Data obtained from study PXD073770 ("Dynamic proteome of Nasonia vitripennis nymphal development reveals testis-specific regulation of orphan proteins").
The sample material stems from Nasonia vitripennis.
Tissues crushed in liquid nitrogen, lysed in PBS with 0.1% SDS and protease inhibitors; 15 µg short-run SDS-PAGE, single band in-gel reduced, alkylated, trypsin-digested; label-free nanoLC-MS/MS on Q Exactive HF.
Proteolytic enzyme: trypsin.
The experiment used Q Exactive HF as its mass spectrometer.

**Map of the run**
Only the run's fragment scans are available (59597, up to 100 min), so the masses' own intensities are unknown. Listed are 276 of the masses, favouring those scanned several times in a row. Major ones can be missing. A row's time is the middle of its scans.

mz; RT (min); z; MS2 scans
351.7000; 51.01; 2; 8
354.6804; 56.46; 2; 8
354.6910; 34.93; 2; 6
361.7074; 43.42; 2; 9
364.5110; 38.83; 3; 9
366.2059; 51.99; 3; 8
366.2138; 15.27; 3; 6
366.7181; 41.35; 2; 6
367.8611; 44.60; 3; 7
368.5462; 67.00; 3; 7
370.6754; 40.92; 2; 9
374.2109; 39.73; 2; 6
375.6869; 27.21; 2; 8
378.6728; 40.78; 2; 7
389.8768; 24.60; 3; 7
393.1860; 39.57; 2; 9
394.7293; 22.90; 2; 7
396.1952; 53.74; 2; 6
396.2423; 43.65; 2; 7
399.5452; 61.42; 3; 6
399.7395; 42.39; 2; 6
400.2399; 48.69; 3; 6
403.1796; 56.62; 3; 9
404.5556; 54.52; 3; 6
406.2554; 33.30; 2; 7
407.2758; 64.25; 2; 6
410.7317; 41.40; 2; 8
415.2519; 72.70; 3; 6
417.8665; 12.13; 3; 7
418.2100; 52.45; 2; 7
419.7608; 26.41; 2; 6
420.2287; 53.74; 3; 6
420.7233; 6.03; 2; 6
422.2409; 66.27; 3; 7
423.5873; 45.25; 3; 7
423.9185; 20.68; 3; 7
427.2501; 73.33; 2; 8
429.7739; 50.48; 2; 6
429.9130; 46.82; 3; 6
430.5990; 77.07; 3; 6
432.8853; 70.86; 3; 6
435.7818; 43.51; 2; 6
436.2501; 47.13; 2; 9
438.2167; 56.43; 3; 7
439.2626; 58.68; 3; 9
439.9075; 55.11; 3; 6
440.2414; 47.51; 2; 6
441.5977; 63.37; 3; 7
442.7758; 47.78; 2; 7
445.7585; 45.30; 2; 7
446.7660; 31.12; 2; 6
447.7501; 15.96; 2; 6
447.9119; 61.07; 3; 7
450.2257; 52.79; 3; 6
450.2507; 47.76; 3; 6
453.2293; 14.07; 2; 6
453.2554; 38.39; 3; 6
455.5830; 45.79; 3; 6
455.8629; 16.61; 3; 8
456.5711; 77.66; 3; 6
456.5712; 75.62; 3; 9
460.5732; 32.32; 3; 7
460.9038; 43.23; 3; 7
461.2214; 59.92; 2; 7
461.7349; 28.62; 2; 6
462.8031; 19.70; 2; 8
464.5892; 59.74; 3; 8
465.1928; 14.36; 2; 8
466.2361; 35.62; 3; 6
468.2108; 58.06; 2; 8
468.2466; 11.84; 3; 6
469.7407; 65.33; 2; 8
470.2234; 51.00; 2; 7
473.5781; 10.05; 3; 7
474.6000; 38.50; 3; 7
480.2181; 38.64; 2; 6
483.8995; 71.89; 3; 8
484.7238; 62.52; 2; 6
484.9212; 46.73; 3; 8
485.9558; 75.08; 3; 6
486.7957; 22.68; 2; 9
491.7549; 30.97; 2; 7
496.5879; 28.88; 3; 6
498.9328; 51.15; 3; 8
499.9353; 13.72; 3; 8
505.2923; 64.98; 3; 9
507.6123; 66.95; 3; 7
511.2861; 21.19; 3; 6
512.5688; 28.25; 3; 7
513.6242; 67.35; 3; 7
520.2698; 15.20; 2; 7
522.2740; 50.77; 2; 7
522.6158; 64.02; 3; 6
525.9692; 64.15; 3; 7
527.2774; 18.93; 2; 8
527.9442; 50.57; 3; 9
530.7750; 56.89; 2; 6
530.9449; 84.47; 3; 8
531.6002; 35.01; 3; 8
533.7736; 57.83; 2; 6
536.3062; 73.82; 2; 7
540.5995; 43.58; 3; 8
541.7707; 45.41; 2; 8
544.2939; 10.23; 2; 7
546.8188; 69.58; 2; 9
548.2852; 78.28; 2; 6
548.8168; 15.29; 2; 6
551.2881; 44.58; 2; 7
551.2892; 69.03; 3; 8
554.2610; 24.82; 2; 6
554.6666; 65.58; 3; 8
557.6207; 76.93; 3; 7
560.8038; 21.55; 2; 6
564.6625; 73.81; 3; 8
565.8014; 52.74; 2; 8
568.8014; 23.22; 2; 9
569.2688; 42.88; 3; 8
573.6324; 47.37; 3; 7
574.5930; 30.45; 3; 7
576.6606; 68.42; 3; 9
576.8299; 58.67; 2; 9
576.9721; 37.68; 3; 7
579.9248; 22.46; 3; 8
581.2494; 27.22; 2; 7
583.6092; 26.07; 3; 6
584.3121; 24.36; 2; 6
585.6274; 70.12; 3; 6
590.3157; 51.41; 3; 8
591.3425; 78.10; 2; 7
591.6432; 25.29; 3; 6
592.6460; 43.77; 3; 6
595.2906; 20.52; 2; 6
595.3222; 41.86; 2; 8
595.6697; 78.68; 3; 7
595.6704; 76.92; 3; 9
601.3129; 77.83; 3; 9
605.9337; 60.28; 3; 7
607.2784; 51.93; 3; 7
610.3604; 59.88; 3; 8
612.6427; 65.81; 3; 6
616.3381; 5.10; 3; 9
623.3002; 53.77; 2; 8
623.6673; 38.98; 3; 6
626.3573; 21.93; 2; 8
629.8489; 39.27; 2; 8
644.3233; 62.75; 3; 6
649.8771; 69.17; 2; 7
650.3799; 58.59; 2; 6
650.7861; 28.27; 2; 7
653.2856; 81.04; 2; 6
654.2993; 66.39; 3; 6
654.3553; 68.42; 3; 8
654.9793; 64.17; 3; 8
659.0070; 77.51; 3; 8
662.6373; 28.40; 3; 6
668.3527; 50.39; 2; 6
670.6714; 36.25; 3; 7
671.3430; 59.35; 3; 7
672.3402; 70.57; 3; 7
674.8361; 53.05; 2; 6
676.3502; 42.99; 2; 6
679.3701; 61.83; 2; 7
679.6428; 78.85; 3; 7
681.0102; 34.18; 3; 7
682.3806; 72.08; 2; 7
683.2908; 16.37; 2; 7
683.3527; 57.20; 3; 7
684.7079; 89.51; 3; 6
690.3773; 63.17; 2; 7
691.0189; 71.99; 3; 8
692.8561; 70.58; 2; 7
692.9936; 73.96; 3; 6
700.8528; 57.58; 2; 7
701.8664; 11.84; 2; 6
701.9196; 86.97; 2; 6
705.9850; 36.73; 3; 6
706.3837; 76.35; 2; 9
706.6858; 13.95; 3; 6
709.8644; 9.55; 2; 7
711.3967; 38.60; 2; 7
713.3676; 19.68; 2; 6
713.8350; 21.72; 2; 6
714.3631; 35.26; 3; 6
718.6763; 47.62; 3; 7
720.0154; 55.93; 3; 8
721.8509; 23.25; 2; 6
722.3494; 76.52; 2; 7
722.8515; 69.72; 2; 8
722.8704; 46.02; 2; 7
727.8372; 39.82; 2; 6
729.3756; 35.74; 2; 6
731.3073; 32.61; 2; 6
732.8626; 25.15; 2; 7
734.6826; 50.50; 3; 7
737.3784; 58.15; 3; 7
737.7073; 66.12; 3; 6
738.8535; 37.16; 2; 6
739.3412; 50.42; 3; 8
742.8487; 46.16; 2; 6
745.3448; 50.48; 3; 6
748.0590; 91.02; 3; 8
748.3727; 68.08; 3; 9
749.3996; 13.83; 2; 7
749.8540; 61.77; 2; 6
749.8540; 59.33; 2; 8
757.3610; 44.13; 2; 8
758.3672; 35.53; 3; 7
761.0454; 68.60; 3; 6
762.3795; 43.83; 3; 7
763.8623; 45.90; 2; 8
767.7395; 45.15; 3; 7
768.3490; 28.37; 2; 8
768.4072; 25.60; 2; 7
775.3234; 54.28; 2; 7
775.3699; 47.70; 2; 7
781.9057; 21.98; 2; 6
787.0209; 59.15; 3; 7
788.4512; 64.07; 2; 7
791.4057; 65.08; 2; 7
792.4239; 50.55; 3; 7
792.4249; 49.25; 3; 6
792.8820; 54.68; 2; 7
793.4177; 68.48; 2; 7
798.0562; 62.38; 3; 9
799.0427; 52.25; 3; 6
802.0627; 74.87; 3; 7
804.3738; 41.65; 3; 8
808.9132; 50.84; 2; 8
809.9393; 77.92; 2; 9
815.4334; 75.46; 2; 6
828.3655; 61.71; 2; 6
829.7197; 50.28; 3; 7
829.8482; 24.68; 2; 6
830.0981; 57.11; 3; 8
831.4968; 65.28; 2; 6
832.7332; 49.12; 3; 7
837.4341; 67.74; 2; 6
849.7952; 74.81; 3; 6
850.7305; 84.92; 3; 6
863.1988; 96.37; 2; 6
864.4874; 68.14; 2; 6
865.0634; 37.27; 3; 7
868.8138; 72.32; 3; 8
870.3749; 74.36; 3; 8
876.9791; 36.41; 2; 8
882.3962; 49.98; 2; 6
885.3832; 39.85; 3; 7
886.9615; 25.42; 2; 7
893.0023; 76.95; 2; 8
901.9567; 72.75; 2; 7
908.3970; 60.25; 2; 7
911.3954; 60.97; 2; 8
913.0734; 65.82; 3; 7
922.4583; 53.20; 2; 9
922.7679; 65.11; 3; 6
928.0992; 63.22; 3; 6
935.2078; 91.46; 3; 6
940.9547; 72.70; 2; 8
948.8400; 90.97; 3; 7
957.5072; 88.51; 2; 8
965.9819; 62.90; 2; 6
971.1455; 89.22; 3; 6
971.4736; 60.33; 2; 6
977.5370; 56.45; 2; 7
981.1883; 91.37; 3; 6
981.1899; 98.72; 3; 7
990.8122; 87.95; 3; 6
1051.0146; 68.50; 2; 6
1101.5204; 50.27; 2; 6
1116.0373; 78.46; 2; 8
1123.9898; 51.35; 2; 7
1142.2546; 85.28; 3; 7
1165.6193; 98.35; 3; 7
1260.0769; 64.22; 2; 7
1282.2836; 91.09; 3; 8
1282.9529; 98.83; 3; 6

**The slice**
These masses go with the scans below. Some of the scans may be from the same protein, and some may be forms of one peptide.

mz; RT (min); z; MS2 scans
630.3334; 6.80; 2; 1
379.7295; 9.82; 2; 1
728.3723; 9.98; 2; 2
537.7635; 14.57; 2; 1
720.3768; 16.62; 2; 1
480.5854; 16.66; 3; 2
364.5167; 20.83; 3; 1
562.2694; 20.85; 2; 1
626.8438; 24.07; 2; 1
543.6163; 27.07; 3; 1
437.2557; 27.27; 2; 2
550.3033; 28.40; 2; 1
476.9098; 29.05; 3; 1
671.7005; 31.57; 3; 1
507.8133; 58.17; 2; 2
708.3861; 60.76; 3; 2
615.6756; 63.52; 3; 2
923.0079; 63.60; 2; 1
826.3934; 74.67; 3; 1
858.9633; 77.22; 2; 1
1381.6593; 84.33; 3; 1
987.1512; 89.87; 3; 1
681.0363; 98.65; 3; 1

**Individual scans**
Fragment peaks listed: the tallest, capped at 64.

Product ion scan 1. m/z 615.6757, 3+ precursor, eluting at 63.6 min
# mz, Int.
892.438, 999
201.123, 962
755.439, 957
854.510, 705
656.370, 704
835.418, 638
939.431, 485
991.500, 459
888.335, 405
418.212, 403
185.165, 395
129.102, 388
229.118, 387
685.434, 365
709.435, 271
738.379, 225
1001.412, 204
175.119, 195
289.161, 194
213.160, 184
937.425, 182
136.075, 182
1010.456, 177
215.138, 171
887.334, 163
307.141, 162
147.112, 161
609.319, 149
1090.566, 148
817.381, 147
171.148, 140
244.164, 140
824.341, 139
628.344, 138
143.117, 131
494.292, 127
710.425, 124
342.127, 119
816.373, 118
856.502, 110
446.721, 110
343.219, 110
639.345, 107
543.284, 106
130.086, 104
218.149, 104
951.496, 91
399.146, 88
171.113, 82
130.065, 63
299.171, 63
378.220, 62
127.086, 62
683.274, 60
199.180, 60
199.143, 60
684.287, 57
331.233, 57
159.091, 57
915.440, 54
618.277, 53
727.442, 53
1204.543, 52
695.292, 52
Peak identities: 147.11 [y(1) +K]; 218.15 [y(2) +A]; 331.23 [y(3) +L]; 494.29 [y(4) +Y]; 609.32 [y(5) +D]; 835.42 [y(7) +PE]; 418.21 [y(7)^2]; 892.44 [y(8) +G]; 446.72 [y(8)^2]; 991.50 [y(9) +V]; 1090.57 [y(10) +V]; 543.28 [b(5)]; 656.37 [b(6) +L]; 755.44 [b(7) +V]; 378.22 [b(7)^2]; 854.51 [b(8) +V]; 129.10 [y(1)-H2O]; 130.09 [y(1)-NH3]; 201.12 [y(2)-NH3]; 639.35 [b(6)-NH3]; 727.44 [a(7)]; 171.15 [VV-CO internal]; 185.17 [LV-CO internal]; 199.14 [VV internal]; 213.16 [LV internal]; 342.13 [PED internal]; 399.15 [GPED internal]; 618.28 [PEDYL internal]; 136.08 [imm. Y]
Plausible peptides: {"KNNVSLVVVGPEDYLAK": 0.99}

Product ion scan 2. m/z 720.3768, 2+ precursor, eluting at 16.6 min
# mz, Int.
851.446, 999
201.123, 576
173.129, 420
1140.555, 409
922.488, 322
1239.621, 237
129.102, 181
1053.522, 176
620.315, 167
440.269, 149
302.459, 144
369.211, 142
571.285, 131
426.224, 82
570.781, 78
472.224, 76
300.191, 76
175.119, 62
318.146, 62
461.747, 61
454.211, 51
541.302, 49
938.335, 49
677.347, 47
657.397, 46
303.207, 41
Peak identities: 175.12 [y(1) +R]; 440.27 [y(3) +HK]; 851.45 [y(7)]; 426.22 [y(7)^2]; 922.49 [y(8) +A]; 461.75 [y(8)^2]; 1053.52 [y(9) +M]; 1140.56 [y(10) +S]; 570.78 [y(10)^2]; 1239.62 [y(11) +V]; 620.32 [y(11)^2]; 201.12 [b(2) +TV]; 300.19 [b(3) +V]; 369.21 [b(4)-H2O]; 571.29 [b(6)-H2O]; 173.13 [a(2)]; 318.15 [VSM internal]
Plausible peptides: {"TVVSMAPAQDHKR": 0.99}

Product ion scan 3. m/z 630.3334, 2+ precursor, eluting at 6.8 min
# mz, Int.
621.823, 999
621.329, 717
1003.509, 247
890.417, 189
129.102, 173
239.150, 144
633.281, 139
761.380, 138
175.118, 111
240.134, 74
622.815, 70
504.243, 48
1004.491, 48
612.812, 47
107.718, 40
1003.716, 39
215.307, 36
Peak identities: 175.12 [y(1) +R]; 504.24 [y(4) +EAE]; 633.28 [y(5) +E]; 761.38 [y(6) +K]; 890.42 [y(7) +E]; 1003.51 [y(8) +L]; 239.15 [b(2)-H2O]; 240.13 [b(2)-NH3]; 621.33 [p-H2O^2]; 621.82 [p-NH3^2]
Plausible peptides: {"QKLEKEEAER": 0.99}

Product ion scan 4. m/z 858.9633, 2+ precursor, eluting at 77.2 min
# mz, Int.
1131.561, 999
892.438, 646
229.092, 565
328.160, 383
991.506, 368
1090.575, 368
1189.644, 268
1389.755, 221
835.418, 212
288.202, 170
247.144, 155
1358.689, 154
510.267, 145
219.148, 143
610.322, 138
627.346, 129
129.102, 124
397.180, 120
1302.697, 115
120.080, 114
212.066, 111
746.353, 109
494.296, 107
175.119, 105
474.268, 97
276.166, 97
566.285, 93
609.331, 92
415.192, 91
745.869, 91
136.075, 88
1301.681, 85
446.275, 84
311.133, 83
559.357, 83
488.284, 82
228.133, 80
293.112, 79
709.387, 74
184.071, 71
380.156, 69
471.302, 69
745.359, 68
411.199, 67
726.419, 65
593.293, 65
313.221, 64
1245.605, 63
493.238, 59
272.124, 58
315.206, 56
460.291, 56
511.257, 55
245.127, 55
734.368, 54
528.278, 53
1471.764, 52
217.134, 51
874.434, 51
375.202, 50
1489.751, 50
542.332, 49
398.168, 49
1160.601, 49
Relative to scan 1, the neutral mass is about 128.09 Da lighter. The peaks in common include that scan's y(4), y(7), y(8), y(9) and y(10). Moved by the same mass: scan 1's b(5) to 415.19 (b(4) here), b(6) to 528.28 (b(5) here), b(7) to 627.35 (b(6) here), b(8) to 726.42 (b(7) here).
Peak identities: 494.30 [y(4)]; 835.42 [y(7) +PED]; 892.44 [y(8) +G]; 991.51 [y(9) +V]; 1090.58 [y(10) +V]; 1189.64 [y(11) +V]; 1389.76 [y(13) +SL]; 229.09 [b(2) +NN]; 328.16 [b(3) +V]; 415.19 [b(4) +S]; 528.28 [b(5) +L]; 627.35 [b(6) +V]; 726.42 [b(7) +V]; 129.10 [y(1)-H2O]; 313.22 [y(3)-H2O]; 874.43 [y(8)-H2O]; 212.07 [b(2)-NH3]; 311.13 [b(3)-NH3]; 397.18 [b(4)-H2O]; 398.17 [b(4)-NH3]; 510.27 [b(5)-H2O]; 610.32 [b(6)-NH3]; 709.39 [b(7)-NH3]; 136.08 [imm. Y]
Plausible peptides: {"NNVSLVVVGPEDYLAK": 0.99}
Another precursor seems to contribute: VFLGGLPSNVTETDLR [z=2] - 175.12 [y(1)]; 247.14 [b(2)]; 288.20 [y(2)]; 474.27 [b(5)]; 734.37 [y(6)]; 1131.56 [y(10)]; 1358.69 [y(13)]; 1471.76 [y(14)]

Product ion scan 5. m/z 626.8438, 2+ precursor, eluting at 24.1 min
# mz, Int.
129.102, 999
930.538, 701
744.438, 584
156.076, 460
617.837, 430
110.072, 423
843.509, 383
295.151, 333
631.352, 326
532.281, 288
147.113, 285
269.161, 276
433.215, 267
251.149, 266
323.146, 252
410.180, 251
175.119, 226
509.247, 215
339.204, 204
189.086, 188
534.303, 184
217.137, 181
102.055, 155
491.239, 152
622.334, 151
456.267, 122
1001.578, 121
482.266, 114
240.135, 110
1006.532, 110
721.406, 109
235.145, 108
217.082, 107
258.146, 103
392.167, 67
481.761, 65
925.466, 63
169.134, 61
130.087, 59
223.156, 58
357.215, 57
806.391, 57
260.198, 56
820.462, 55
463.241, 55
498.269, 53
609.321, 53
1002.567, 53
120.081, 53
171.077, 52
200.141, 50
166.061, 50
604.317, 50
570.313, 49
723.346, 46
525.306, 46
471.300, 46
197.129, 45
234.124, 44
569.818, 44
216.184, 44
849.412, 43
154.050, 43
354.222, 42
Peak identities: 175.12 [y(1) +R]; 433.22 [y(5)]; 532.28 [y(6) +V]; 631.35 [y(7) +V]; 744.44 [y(8) +L]; 843.51 [y(9) +V]; 930.54 [y(10) +S]; 534.30 [y(11)^2 +H]; 323.15 [b(4)]; 410.18 [b(5) +S]; 509.25 [b(6) +V]; 622.33 [b(7) +L]; 721.41 [b(8) +V]; 820.46 [b(9) +V]; 525.31 [y(11)-H2O^2]; 392.17 [b(5)-H2O]; 491.24 [b(6)-H2O]; 604.32 [b(7)-H2O]; 295.15 [a(4)]; 617.84 [p-H2O^2]; 110.07 [imm. H]
Plausible peptides: {"AGGHSVLVVGSGGR": 0.99}

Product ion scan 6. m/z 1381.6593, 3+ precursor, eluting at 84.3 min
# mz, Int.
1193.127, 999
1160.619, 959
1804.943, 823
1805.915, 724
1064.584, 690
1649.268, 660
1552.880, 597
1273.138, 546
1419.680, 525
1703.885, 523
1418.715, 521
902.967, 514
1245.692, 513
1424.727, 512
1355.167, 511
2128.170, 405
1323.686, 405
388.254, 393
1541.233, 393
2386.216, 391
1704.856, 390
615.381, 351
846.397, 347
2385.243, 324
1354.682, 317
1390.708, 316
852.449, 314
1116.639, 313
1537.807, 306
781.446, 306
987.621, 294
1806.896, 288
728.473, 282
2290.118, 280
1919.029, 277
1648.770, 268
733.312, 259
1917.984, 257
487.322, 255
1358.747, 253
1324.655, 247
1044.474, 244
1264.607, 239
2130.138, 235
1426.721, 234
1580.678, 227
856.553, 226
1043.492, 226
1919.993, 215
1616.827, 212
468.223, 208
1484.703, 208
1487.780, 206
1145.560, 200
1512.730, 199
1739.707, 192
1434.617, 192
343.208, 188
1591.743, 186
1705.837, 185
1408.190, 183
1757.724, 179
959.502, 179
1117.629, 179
Peak identities: 388.25 [y(3) +LQK]; 487.32 [y(4) +V]; 615.38 [y(5) +Q]; 728.47 [y(6) +I]; 856.55 [y(7) +K]; 987.62 [y(8) +M]; 1116.64 [y(9) +E]; 1245.69 [y(10) +E]; 1358.75 [y(11) +I]; 1616.83 [y(13) +EE]; 1703.89 [y(14) +S]; 852.45 [y(14)^2]; 1804.94 [y(15) +T]; 902.97 [y(15)^2]; 1917.98 [y(16) +L]; 959.50 [y(16)^2]; 2128.17 [y(18) +PL]; 1064.58 [y(18)^2]; 2385.24 [y(20) +PC[Carbamidomethyl]]; 1193.13 [y(20)^2]; 1273.14 [y(21)^2 +C[Carbamidomethyl]]; 1354.68 [y(22)^2 +Y]; 1418.72 [y(24)^2 +GA]; 1512.73 [y(26)^2 +GM]; 1541.23 [y(27)^2 +G]; 1591.74 [y(28)^2 +T]; 1648.77 [y(29)^2 +N]; 733.31 [b(7)]; 846.40 [b(8) +L]; 1434.62 [b(15)]; 1757.72 [b(17) +YC[Carbamidomethyl]]; 1264.61 [y(21)-NH3^2]; 1043.49 [b(10)-H2O]; 1044.47 [b(10)-NH3]; 1580.68 [b(16)-NH3]; 1739.71 [b(17)-H2O]; 468.22 [PC[Carbamidomethyl]PL internal]; 1649.27 [y(29)^2 M+1]
Plausible peptides: {"IFDGDQGLNTGGMGAYC[Carbamidomethyl]PC[Carbamidomethyl]PLLTSEEIEEMKIQVLQK selected as M+1": 0.95}

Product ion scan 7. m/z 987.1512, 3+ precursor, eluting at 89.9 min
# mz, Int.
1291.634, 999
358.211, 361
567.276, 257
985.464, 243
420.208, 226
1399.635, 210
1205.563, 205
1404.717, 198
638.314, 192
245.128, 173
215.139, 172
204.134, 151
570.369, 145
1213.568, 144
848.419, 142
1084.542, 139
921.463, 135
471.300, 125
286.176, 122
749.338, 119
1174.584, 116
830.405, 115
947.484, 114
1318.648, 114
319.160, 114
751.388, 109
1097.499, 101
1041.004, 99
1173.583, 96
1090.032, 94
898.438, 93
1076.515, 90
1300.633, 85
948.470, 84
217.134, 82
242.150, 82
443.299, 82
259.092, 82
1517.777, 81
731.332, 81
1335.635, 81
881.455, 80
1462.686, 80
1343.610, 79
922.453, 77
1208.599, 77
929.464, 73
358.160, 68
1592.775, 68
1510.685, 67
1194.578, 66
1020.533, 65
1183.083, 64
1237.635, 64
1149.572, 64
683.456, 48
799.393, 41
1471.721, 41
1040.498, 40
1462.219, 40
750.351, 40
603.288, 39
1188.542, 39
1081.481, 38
Peak identities: 204.13 [y(2) +GK]; 319.16 [y(3) +D]; 420.21 [y(4) +T]; 567.28 [y(5) +F]; 638.31 [y(6) +A]; 751.39 [y(7) +L]; 898.44 [y(8) +M[Oxidation]]; 985.46 [y(9) +S]; 1084.54 [y(10) +V]; 1213.57 [y(11) +E]; 1399.64 [y(13) +GE]; 749.34 [b(8)]; 848.42 [b(9) +V]; 947.48 [b(10) +V]; 1076.52 [b(11) +E]; 1205.56 [b(12) +E]; 1318.65 [b(13) +L]; 921.46 [y(9)-CH4SO]; 1020.53 [y(10)-CH4SO]; 1149.57 [y(11)-CH4SO]; 1335.64 [y(13)-CH4SO]; 1510.69 [y(14)-NH3]; 731.33 [b(8)-H2O]; 830.41 [b(9)-H2O]; 929.46 [b(10)-H2O]; 1300.63 [b(13)-H2O]; 358.16 [VEE internal]
Plausible peptides: {"FGSAGETVVVEELLQGEEVSM[Oxidation]LAFTDGK selected as M+1": 0.98}

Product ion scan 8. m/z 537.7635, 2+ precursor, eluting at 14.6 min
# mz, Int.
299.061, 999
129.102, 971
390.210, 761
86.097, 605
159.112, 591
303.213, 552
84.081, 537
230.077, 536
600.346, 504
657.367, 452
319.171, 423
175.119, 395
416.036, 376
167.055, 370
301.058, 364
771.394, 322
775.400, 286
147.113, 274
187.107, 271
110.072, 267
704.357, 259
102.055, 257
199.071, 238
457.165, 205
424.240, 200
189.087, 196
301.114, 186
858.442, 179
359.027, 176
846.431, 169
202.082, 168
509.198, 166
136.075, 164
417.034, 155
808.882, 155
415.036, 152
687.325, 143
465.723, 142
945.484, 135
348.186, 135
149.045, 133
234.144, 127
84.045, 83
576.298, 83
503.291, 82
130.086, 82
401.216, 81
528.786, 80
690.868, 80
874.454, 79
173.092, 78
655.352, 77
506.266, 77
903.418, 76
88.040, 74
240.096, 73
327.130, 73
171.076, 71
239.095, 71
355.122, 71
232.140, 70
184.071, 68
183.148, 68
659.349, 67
Peak identities: 175.12 [y(1) +R]; 232.14 [y(2) +G]; 319.17 [y(3) +S]; 390.21 [y(4) +A]; 503.29 [y(5) +I]; 600.35 [y(6) +P]; 657.37 [y(7) +G]; 858.44 [y(9) +SN]; 199.07 [b(2)-H2O]; 457.17 [b(5)-H2O]; 102.06 [a(1)]; 189.09 [a(2)]; 84.05 [imm. E-H2O]; 86.10 [imm. L/I]
Plausible peptides: {"ESSNGPIASGR": 0.99}

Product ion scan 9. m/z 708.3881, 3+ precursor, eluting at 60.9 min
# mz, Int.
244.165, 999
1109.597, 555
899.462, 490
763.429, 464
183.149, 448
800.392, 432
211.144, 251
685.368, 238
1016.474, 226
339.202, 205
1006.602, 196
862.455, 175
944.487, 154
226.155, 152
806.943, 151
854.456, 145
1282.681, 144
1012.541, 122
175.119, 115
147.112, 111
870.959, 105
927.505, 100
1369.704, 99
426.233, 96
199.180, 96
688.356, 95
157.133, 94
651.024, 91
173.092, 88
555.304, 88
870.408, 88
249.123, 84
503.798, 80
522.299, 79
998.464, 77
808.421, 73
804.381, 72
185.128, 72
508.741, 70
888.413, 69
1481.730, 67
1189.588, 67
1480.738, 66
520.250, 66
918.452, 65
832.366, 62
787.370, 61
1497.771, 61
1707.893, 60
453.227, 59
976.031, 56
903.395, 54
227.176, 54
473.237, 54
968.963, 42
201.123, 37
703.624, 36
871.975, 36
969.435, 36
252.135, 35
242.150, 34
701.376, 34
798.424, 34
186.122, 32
Peak identities: 147.11 [y(1) +K]; 244.17 [y(2) +P]; 1006.60 [y(9)]; 503.80 [y(9)^2]; 763.43 [y(14)^2]; 806.94 [y(15)^2 +S]; 870.96 [y(16)^2 +Q]; 927.51 [y(17)^2 +L]; 976.03 [y(18)^2 +P]; 651.02 [y(18)^3]; 173.09 [b(2) +AT]; 226.16 [y(2)-H2O]; 798.42 [y(15)-NH3^2]; 862.46 [y(16)-NH3^2]; 252.14 [b(3)-H2O]; 242.15 [a(3)]; 339.20 [PLQ internal]; 426.23 [PLQS internal]; 520.25 [PGVEH internal]
Plausible peptides: {"ATPLQSPGVEHPPVLQLDPK": 0.90}
Another precursor seems to contribute: LASYHSQTQPLVDYYALR [z=3] - 175.12 [y(1)]; 185.13 [b(2)]; 522.30 [y(4)]; 685.37 [y(5)]; 787.37 [b(7)]; 800.39 [y(6)]; 888.41 [b(8)]; 899.46 [y(7)]; 1012.54 [y(8)]; 1016.47 [b(9)]; 1109.60 [y(9)]

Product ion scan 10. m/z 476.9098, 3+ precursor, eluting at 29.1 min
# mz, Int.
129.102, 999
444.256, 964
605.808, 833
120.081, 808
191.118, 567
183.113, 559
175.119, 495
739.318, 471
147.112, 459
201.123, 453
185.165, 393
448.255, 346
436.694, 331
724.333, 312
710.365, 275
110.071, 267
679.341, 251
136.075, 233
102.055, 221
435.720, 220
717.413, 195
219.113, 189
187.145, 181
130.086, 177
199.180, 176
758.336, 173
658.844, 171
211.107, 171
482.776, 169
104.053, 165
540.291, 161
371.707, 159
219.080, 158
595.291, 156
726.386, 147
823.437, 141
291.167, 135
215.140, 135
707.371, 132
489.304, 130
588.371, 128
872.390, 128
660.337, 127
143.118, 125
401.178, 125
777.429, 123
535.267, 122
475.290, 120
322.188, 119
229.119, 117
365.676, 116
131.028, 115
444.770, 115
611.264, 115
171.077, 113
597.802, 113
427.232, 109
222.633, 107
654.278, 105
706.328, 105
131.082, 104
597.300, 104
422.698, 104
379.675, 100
Peak identities: 175.12 [y(1) +R]; 444.26 [y(4) +PTA]; 222.63 [y(4)^2]; 482.78 [y(8)^2]; 540.29 [y(9)^2 +D]; 605.81 [y(10)^2 +M]; 679.34 [y(11)^2 +F]; 219.11 [b(2) +AF]; 758.34 [b(6)]; 379.68 [b(6)^2]; 872.39 [b(7) +N]; 436.69 [b(7)^2]; 427.23 [y(4)-NH3]; 597.30 [y(10)-NH3^2]; 191.12 [a(2)]; 104.05 [imm. M]; 110.07 [imm. H]; 120.08 [imm. F]; 597.80 [y(10)-NH3^2 M+1]
Plausible peptides: {"AFMDRHNIPTAR": 0.99}

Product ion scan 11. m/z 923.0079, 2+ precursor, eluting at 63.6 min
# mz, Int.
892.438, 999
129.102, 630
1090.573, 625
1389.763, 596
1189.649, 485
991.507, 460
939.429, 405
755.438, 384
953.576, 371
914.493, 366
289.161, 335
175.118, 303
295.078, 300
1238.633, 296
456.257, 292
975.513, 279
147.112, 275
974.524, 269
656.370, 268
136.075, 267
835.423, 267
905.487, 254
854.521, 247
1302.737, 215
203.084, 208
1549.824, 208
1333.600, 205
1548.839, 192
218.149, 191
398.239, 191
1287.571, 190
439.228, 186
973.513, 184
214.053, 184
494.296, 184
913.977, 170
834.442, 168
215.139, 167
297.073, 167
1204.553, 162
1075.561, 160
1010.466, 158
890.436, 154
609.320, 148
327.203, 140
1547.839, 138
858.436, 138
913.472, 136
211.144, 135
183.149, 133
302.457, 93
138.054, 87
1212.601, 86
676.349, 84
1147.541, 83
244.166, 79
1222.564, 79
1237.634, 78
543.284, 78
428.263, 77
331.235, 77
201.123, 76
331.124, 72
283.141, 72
Same neutral mass as scan 1, at another charge and at about the same time. Shared peaks include scan 1's y(2), y(3), y(4), y(5), y(7), y(8), y(9) and y(10).
Peak identities: 147.11 [y(1) +K]; 218.15 [y(2) +A]; 331.24 [y(3) +L]; 494.30 [y(4) +Y]; 609.32 [y(5) +D]; 835.42 [y(7) +PE]; 892.44 [y(8) +G]; 991.51 [y(9) +V]; 1090.57 [y(10) +V]; 1189.65 [y(11) +V]; 1302.74 [y(12) +L]; 1389.76 [y(13) +S]; 456.26 [b(4)]; 543.28 [b(5) +S]; 656.37 [b(6) +L]; 755.44 [b(7) +V]; 854.52 [b(8) +V]; 953.58 [b(9) +V]; 129.10 [y(1)-H2O]; 201.12 [y(2)-NH3]; 973.51 [y(9)-H2O]; 439.23 [b(4)-NH3]; 428.26 [a(4)]; 914.49 [p-NH3^2]; 136.08 [imm. Y]
Plausible peptides: {"KNNVSLVVVGPEDYLAK": 0.99}

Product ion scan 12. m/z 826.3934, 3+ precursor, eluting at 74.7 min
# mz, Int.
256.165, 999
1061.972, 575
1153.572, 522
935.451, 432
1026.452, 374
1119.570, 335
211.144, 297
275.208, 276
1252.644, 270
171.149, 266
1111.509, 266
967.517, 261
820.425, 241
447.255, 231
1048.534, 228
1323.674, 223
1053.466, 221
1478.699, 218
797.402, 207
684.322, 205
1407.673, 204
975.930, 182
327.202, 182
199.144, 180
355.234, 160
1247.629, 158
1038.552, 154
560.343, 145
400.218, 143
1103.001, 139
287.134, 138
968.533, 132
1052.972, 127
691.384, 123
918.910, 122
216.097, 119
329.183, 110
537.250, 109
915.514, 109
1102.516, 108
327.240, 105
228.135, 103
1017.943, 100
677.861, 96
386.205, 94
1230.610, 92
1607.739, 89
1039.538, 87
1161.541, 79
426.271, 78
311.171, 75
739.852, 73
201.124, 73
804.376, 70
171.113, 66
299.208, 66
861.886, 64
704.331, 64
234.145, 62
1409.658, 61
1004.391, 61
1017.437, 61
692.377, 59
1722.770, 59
Peak identities: 275.21 [y(2) +KK]; 447.26 [y(4) +GD]; 560.34 [y(5) +L]; 691.38 [y(6) +M]; 820.43 [y(7) +E]; 935.45 [y(8) +D]; 1048.53 [y(9) +I]; 1119.57 [y(10) +A]; 1247.63 [y(11) +Q]; 1407.67 [y(12) +C[Carbamidomethyl]]; 704.33 [y(12)^2]; 1478.70 [y(13) +A]; 739.85 [y(13)^2]; 1607.74 [y(14) +E]; 804.38 [y(14)^2]; 1722.77 [y(15) +D]; 861.89 [y(15)^2]; 918.91 [y(16)^2 +N]; 975.93 [y(17)^2 +N]; 1026.45 [y(18)^2 +T]; 1061.97 [y(19)^2 +A]; 1111.51 [y(20)^2 +V]; 256.17 [b(3) +GVV]; 355.23 [b(4) +V]; 426.27 [b(5) +A]; 1230.61 [y(11)-NH3]; 1017.94 [y(18)-NH3^2]; 1052.97 [y(19)-H2O^2]; 1103.00 [y(20)-NH3^2]; 327.24 [a(4)]; 171.11 [VA internal]; 171.15 [VV-CO internal]; 199.14 [VV internal]; 216.10 [TN internal]; 287.13 [ATN internal]; 386.21 [VATN internal]; 1053.47 [y(19)-H2O^2 M+1]
Plausible peptides: {"GVVVATNNDEAC[Carbamidomethyl]QAIDEMLGDKK": 0.99}
Another precursor seems to contribute: ISQAVDAGIIFSTDSK [z=2] - 201.12 [b(2)]; 234.15 [y(2)]; 329.18 [b(3)]; 400.22 [b(4)]; 537.25 [y(5)]; 684.32 [y(6)]; 797.40 [y(7)]; 1038.55 [y(10)]; 1153.57 [y(11)]; 1252.64 [y(12)]; 1323.67 [y(13)]

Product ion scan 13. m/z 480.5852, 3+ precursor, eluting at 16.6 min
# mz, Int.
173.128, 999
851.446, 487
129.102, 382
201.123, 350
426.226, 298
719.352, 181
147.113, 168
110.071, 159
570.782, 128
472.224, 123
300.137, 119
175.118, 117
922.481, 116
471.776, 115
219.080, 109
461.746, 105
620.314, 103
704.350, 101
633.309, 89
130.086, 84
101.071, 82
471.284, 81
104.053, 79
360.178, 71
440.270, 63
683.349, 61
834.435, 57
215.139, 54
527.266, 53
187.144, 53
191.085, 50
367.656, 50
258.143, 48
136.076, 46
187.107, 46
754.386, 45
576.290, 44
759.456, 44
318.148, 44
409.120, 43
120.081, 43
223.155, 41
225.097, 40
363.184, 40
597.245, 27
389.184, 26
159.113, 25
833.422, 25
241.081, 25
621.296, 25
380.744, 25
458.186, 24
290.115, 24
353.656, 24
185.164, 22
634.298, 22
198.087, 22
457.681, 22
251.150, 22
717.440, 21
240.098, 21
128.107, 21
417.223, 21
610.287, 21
Same neutral mass as scan 2, in a different charge state and at about the same time. Recurring here: that scan's y(1), y(3), y(7), y(7)^2, y(8), y(8)^2, y(10)^2 and y(11)^2.
Peak identities: 175.12 [y(1) +R]; 440.27 [y(3) +HK]; 683.35 [y(5) +QD]; 754.39 [y(6) +A]; 851.45 [y(7) +P]; 426.23 [y(7)^2]; 922.48 [y(8) +A]; 461.75 [y(8)^2]; 527.27 [y(9)^2 +M]; 570.78 [y(10)^2 +S]; 620.31 [y(11)^2 +V]; 201.12 [b(2) +TV]; 633.31 [b(12)^2]; 417.22 [y(7)-H2O^2]; 173.13 [a(2)]; 159.11 [VS-CO internal]; 187.11 [VS internal]; 191.09 [SM-CO internal]; 219.08 [SM internal]; 290.12 [SMA internal]; 300.14 [MAP internal]; 318.15 [VSM internal]; 389.18 [VSMA internal]; 101.07 [imm. Q]; 104.05 [imm. M]; 110.07 [imm. H]
Plausible peptides: {"TVVSMAPAQDHKR": 0.99}

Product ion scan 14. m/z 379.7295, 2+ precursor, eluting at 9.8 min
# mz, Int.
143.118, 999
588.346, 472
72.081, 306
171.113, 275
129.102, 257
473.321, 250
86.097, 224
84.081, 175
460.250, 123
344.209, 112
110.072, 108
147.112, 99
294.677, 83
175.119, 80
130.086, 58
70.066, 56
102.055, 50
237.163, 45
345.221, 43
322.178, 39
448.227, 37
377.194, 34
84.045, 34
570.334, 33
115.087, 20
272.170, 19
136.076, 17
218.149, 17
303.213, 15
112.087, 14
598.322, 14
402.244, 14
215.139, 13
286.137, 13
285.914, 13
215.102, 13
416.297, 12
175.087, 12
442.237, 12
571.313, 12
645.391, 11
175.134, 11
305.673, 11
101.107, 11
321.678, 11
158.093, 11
Peak identities: 147.11 [y(1) +K]; 303.21 [y(2) +R]; 416.30 [y(3) +L]; 473.32 [y(4) +G]; 237.16 [y(4)^2]; 588.35 [y(5) +D]; 294.68 [y(5)^2]; 344.21 [y(6)^2 +V]; 171.11 [b(2) +AV]; 286.14 [b(3) +D]; 129.10 [y(1)-H2O]; 130.09 [y(1)-NH3]; 570.33 [y(5)-H2O]; 571.31 [y(5)-NH3]; 143.12 [a(2)]; 215.10 [VD internal]; 442.24 [DGLR internal]; 72.08 [imm. V]; 84.08 [imm. K-NH3]; 86.10 [imm. L/I]; 101.11 [imm. K]; 112.09 [imm. R-NH3]
Plausible peptides: {"AVDGLRK": 0.99}

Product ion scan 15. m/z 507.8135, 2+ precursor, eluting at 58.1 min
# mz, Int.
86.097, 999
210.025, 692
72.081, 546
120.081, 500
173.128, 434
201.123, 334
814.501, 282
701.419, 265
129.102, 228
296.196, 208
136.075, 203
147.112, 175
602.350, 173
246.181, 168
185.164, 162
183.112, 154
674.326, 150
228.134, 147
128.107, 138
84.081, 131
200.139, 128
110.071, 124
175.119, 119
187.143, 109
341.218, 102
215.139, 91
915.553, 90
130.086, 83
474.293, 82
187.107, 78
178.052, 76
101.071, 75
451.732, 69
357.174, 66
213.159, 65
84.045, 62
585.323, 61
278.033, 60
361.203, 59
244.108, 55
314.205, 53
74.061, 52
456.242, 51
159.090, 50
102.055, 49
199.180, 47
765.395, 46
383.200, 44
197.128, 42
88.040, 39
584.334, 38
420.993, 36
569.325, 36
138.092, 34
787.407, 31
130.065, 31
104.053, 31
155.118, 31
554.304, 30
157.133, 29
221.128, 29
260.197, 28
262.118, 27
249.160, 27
Peak identities: 147.11 [y(1) +K]; 246.18 [y(2) +V]; 361.20 [y(3) +D]; 474.29 [y(4) +L]; 602.35 [y(5) +Q]; 701.42 [y(6) +V]; 814.50 [y(7) +L]; 915.55 [y(8) +T]; 201.12 [b(2) +VT]; 314.21 [b(3) +L]; 129.10 [y(1)-H2O]; 130.09 [y(1)-NH3]; 584.33 [y(5)-H2O]; 585.32 [y(5)-NH3]; 183.11 [b(2)-H2O]; 296.20 [b(3)-H2O]; 173.13 [a(2)]; 185.16 [LV-CO internal]; 187.14 [TL-CO internal]; 197.13 [TL-H2O internal]; 200.14 [VQ-CO internal]; 213.16 [LV internal]; 215.14 [TL internal]; 228.13 [VQ internal]; 341.22 [LVQ internal]; 357.17 [QLD internal]; 456.24 [VQLD internal]; 72.08 [imm. V]; 74.06 [imm. T]; 84.05 [imm. Q-NH3]; 84.08 [imm. K-NH3]; 86.10 [imm. L/I]; 88.04 [imm. D]; 101.07 [imm. Q]
Plausible peptides: {"VTLVQLDVK": 0.99}

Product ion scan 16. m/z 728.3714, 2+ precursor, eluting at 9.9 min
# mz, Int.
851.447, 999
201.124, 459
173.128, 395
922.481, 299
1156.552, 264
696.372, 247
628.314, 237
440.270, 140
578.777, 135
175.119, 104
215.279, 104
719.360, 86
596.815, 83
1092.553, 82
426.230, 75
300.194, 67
Relative to scan 2, the neutral mass is about 15.99 Da heavier. The peaks in common include scan 2's b(2), b(3), y(1), y(3), y(7), y(7)^2 and y(8). Shifted by that mass, divided by the ion's charge: scan 2's y(10) to 1156.55, y(10)^2 to 578.78, y(11)^2 to 628.31.
Peak identities: 175.12 [y(1) +R]; 440.27 [y(3) +HK]; 851.45 [y(7)]; 426.23 [y(7)^2]; 922.48 [y(8) +A]; 1156.55 [y(10) +SM[Oxidation]]; 578.78 [y(10)^2]; 628.31 [y(11)^2 +V]; 201.12 [b(2) +TV]; 300.19 [b(3) +V]; 1092.55 [y(10)-CH4SO]; 173.13 [a(2)]; 696.37 [p-CH4SO^2]; 719.36 [p-H2O^2]
Plausible peptides: {"TVVSM[Oxidation]APAQDHKR": 0.99}

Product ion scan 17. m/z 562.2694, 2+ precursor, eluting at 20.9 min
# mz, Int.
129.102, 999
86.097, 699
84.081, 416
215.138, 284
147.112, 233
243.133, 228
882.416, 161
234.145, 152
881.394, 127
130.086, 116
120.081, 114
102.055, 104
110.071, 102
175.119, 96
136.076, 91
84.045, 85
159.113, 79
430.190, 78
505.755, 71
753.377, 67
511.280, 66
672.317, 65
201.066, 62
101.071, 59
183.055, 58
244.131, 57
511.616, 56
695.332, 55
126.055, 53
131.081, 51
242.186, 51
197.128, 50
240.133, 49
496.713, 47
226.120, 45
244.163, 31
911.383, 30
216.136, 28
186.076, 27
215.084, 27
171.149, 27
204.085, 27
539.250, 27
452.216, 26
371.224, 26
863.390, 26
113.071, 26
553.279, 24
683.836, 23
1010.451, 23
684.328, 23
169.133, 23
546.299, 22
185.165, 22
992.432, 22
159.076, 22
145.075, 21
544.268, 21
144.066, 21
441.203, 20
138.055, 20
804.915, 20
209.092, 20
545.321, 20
Peak identities: 147.11 [y(1) +K]; 234.15 [y(2) +S]; 452.22 [y(3) +W[Dioxidation]]; 695.33 [y(5) +KD]; 881.39 [y(7) +AD]; 441.20 [y(7)^2]; 243.13 [b(2) +IE]; 672.32 [b(6)]; 129.10 [y(1)-H2O]; 130.09 [y(1)-NH3]; 216.14 [y(2)-H2O]; 863.39 [y(7)-H2O]; 992.43 [y(8)-H2O]; 496.71 [y(8)-H2O^2]; 215.14 [a(2)]; 430.19 [ADKD internal]; 84.05 [imm. E-H2O]; 84.08 [imm. K-NH3]; 86.10 [imm. L/I]; 102.06 [imm. E]
Plausible peptides: {"IEADKDW[Dioxidation]SK": 0.90}

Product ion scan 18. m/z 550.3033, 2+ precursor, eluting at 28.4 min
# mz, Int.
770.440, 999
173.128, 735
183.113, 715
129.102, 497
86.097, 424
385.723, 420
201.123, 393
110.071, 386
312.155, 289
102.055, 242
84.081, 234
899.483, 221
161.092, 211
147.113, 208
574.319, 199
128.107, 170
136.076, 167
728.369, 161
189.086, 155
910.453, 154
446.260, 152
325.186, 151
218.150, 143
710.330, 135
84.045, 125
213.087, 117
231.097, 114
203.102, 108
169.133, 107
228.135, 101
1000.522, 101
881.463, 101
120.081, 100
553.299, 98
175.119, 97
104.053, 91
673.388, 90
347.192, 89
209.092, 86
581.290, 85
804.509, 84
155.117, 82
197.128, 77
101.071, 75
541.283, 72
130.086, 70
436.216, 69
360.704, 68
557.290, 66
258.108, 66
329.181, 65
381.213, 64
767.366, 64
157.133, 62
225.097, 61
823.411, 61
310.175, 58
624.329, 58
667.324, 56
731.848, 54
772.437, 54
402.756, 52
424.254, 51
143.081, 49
Peak identities: 147.11 [y(1) +K]; 218.15 [y(2) +A]; 347.19 [y(3) +E]; 446.26 [y(4) +V]; 574.32 [y(5) +Q]; 673.39 [y(6) +V]; 770.44 [y(7) +P]; 385.72 [y(7)^2]; 899.48 [y(8) +E]; 1000.52 [y(9) +T]; 201.12 [b(2) +VT]; 129.10 [y(1)-H2O]; 130.09 [y(1)-NH3]; 329.18 [y(3)-H2O]; 557.29 [y(5)-NH3]; 881.46 [y(8)-H2O]; 183.11 [b(2)-H2O]; 312.16 [b(3)-H2O]; 173.13 [a(2)]; 169.13 [PV-CO internal]; 197.13 [PV internal]; 203.10 [TE-CO internal]; 213.09 [TE-H2O internal]; 228.14 [VQ internal]; 231.10 [TE internal]; 325.19 [PVQ internal]; 424.25 [PVQV internal]; 553.30 [PVQVE internal]; 84.05 [imm. E-H2O]; 84.08 [imm. K-NH3]; 101.07 [imm. Q]; 102.06 [imm. E]
Plausible peptides: {"VTEPVQVEAK": 0.99}
Another precursor seems to contribute: TSSLEAEAYK [z=2] - 189.09 [b(2)]; 310.18 [y(2)]; 381.21 [y(3)]; 581.29 [y(5)]; 710.33 [y(6)]; 910.45 [y(8)]

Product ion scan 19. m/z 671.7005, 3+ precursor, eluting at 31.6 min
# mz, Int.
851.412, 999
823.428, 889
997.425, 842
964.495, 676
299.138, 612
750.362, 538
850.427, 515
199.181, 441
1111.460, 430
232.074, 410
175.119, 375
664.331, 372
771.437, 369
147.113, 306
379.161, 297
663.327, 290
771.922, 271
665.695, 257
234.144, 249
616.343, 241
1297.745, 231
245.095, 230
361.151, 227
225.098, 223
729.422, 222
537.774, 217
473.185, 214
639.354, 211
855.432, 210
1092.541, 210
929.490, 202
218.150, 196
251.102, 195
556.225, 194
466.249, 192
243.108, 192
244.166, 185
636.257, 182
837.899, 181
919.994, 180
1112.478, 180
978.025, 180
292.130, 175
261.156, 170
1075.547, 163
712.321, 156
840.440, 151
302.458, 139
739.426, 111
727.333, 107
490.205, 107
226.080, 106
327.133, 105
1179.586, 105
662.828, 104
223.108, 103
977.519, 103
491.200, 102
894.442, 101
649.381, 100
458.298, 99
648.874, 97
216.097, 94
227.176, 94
Peak identities: 175.12 [y(1) +R]; 664.33 [y(6)]; 850.43 [y(8) +SV]; 919.99 [b(19)^2]; 466.25 [y(9)-H2O^2]; 665.70 [p-H2O^3]
Plausible peptides: {"RPRPASIAGTGVSVSSSVER": 0.60, "none of these": 0.40}
Another precursor seems to contribute: YSQLTSSNLDSK [z=2] - 147.11 [y(1)]; 234.14 [y(2)]; 251.10 [b(2)]; 379.16 [b(3)]; 663.33 [y(6)]; 750.36 [y(7)]; 851.41 [y(8)]; 964.50 [y(9)]; 1179.59 [y(11)]

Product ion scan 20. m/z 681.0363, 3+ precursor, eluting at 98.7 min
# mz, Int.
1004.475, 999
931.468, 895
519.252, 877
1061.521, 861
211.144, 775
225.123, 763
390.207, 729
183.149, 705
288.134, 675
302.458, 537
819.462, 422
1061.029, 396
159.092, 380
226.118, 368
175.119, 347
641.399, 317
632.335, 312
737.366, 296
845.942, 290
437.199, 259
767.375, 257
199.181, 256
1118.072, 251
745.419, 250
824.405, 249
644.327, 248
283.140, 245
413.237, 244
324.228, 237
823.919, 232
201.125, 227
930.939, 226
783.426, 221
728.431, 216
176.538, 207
Peak identities: nothing assigned
Plausible peptides: no confident match

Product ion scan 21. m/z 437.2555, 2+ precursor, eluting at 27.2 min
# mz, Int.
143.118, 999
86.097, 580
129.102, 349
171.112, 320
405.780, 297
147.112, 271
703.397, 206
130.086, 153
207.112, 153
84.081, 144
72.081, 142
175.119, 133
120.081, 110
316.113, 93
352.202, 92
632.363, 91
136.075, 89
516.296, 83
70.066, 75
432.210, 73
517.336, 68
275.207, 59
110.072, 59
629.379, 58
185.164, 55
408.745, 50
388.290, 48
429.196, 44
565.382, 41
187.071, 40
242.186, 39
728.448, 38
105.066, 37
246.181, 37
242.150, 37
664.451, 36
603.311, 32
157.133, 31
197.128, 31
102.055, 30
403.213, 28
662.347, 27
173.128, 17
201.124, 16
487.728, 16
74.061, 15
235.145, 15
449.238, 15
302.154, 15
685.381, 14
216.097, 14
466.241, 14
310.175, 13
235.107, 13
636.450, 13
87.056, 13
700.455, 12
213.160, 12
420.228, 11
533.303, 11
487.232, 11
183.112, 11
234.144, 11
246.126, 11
Peak identities: 147.11 [y(1) +K]; 275.21 [y(2) +K]; 388.29 [y(3) +L]; 517.34 [y(4) +E]; 632.36 [y(5) +D]; 703.40 [y(6) +A]; 352.20 [y(6)^2]; 408.75 [y(7)^2 +L]; 171.11 [b(2) +GL]; 242.15 [b(3) +A]; 129.10 [y(1)-H2O]; 130.09 [y(1)-NH3]; 685.38 [y(6)-H2O]; 143.12 [a(2)]; 187.07 [AD internal]; 242.19 [LK internal]; 316.11 [ADE internal]; 429.20 [LADE internal]; 84.08 [imm. K-NH3]; 86.10 [imm. L/I]; 102.06 [imm. E]
Plausible peptides: {"GLADELKK": 0.99}

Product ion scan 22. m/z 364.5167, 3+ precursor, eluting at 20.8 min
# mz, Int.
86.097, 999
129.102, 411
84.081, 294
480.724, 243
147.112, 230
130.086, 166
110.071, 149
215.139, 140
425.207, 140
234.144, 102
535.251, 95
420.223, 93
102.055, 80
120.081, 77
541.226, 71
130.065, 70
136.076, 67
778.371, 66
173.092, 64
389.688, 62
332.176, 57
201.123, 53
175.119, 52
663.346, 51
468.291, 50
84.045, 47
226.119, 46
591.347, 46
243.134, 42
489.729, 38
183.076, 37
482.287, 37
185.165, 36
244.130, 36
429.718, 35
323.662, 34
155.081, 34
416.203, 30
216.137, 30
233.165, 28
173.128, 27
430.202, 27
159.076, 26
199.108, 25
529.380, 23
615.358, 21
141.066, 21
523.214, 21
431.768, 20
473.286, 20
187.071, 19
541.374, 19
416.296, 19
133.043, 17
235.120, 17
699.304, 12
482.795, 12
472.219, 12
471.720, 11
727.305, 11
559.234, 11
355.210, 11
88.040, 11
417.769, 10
Against scan 17, this peptide measures about 32.00 Da lighter. The peaks in common include scan 17's b(2), y(1) and y(2). Moved by the same mass, divided by the ion's charge: scan 17's y(3) to 420.22, y(5) to 663.35, y(7)^2 to 425.21.
Peak identities: 147.11 [y(1) +K]; 234.14 [y(2) +S]; 420.22 [y(3) +W]; 535.25 [y(4) +D]; 663.35 [y(5) +K]; 332.18 [y(5)^2]; 778.37 [y(6) +D]; 389.69 [y(6)^2]; 425.21 [y(7)^2 +A]; 489.73 [y(8)^2 +E]; 243.13 [b(2) +IE]; 129.10 [y(1)-H2O]; 130.09 [y(1)-NH3]; 216.14 [y(2)-H2O]; 323.66 [y(5)-NH3^2]; 416.20 [y(7)-H2O^2]; 480.72 [y(8)-H2O^2]; 215.14 [a(2)]; 159.08 [AD-CO internal]; 187.07 [AD internal]; 244.13 [DK internal]; 84.05 [imm. E-H2O]; 84.08 [imm. K-NH3]; 86.10 [imm. L/I]; 88.04 [imm. D]; 102.06 [imm. E]
Plausible peptides: {"IEADKDWSK": 0.99}

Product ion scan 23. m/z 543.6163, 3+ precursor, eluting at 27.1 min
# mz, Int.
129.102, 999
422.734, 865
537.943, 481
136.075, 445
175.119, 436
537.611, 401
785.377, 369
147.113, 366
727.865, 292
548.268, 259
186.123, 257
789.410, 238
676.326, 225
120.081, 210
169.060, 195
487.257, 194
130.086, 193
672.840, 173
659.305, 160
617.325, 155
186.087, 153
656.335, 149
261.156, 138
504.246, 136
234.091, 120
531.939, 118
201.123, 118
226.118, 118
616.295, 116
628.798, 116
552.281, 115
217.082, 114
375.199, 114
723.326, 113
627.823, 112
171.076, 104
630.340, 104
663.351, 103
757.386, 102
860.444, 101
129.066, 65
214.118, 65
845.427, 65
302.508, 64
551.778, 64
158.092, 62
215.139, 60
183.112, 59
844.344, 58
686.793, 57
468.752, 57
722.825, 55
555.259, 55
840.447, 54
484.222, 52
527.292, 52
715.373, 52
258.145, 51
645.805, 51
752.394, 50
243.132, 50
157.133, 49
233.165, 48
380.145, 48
Peak identities: 175.12 [y(1) +R]; 375.20 [y(3) +AE]; 504.25 [y(4) +E]; 617.33 [y(5) +L]; 422.73 [y(7)^2 +AR]; 487.26 [y(8)^2 +E]; 551.78 [y(9)^2 +E]; 616.30 [y(10)^2 +E]; 672.84 [y(11)^2 +L]; 527.29 [b(4)]; 656.34 [b(5) +E]; 785.38 [b(6) +E]; 627.82 [b(10)^2]; 663.35 [b(11)^2 +A]; 727.87 [b(12)^2 +E]; 158.09 [y(1)-NH3]; 757.39 [a(6)]; 537.61 [p-H2O^3]; 537.94 [p-NH3^3]; 215.14 [LE-CO internal]; 243.13 [LE internal]
Plausible peptides: {"QRLEEEARLEAER": 0.99}

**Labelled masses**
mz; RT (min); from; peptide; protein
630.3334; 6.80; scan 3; QKLEKEEAER; Ensconsin (A0A7M7R2H0)
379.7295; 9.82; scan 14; AVDGLRK; Trifunctional purine biosynthetic protein adenosine-3 (A0A7M7G3M4)
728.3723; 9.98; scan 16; TVVSM[Oxidation]APAQDHKR; Trifunctional purine biosynthetic protein adenosine-3 (A0A7M7G3M4)
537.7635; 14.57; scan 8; ESSNGPIASGR; Ensconsin (A0A7M7R2H0)
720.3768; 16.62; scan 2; TVVSMAPAQDHKR; Trifunctional purine biosynthetic protein adenosine-3 (A0A7M7G3M4)
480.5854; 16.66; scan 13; TVVSMAPAQDHKR; Trifunctional purine biosynthetic protein adenosine-3 (A0A7M7G3M4)
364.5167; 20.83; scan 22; IEADKDWSK; Trifunctional purine biosynthetic protein adenosine-3 (A0A7M7G3M4)
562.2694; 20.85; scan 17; IEADKDW[Dioxidation]SK; Trifunctional purine biosynthetic protein adenosine-3 (A0A7M7G3M4)
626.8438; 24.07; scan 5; AGGHSVLVVGSGGR; Trifunctional purine biosynthetic protein adenosine-3 (A0A7M7G3M4)
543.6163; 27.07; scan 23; QRLEEEARLEAER; Ensconsin (A0A7M7R2H0)
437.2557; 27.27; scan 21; GLADELKK; Trifunctional purine biosynthetic protein adenosine-3 (A0A7M7G3M4)
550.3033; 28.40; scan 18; VTEPVQVEAK; Ensconsin (A0A7M7R2H0)
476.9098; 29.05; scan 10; AFMDRHNIPTAR; Trifunctional purine biosynthetic protein adenosine-3 (A0A7M7G3M4)
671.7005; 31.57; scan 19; RPRPASIAGTGVSVSSSVER (uncertain); Ensconsin (A0A7M7R2H0), if the peptide is right
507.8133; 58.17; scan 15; VTLVQLDVK; Trifunctional purine biosynthetic protein adenosine-3 (A0A7M7G3M4)
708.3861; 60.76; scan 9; ATPLQSPGVEHPPVLQLDPK; Ensconsin (A0A7M7R2H0)
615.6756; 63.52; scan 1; KNNVSLVVVGPEDYLAK; Trifunctional purine biosynthetic protein adenosine-3 (A0A7M7G3M4)
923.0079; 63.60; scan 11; KNNVSLVVVGPEDYLAK; Trifunctional purine biosynthetic protein adenosine-3 (A0A7M7G3M4)
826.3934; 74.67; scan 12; GVVVATNNDEAC[Carbamidomethyl]QAIDEMLGDKK; Trifunctional purine biosynthetic protein adenosine-3 (A0A7M7G3M4)
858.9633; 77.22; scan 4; NNVSLVVVGPEDYLAK; Trifunctional purine biosynthetic protein adenosine-3 (A0A7M7G3M4)
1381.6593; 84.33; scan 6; IFDGDQGLNTGGMGAYC[Carbamidomethyl]PC[Carbamidomethyl]PLLTSEEIEEMKIQVLQK selected as M+1; Trifunctional purine biosynthetic protein adenosine-3 (A0A7M7G3M4)
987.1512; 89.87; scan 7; FGSAGETVVVEELLQGEEVSM[Oxidation]LAFTDGK selected as M+1; Trifunctional purine biosynthetic protein adenosine-3 (A0A7M7G3M4)
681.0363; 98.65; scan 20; unknown; -

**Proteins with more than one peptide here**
- Scans 1, 2, 4, 5, 6, 7, 10, 11, 12, 13, 14, 15, 16, 17, 21 and 22: 12 peptides of Trifunctional purine biosynthetic protein adenosine-3 (A0A7M7G3M4). These scans cover residues 2-15, 47-55, 66-90, 105-125 and 159-266 of its 1010 residues.
- Scans 3, 8, 9, 18 and 23: 5 peptides of Ensconsin (A0A7M7R2H0). These scans cover residues 588-598, 871-890, 912-921, 1036-1048 and 1102-1111 of its 1366 residues. Scan 19 may belong here too.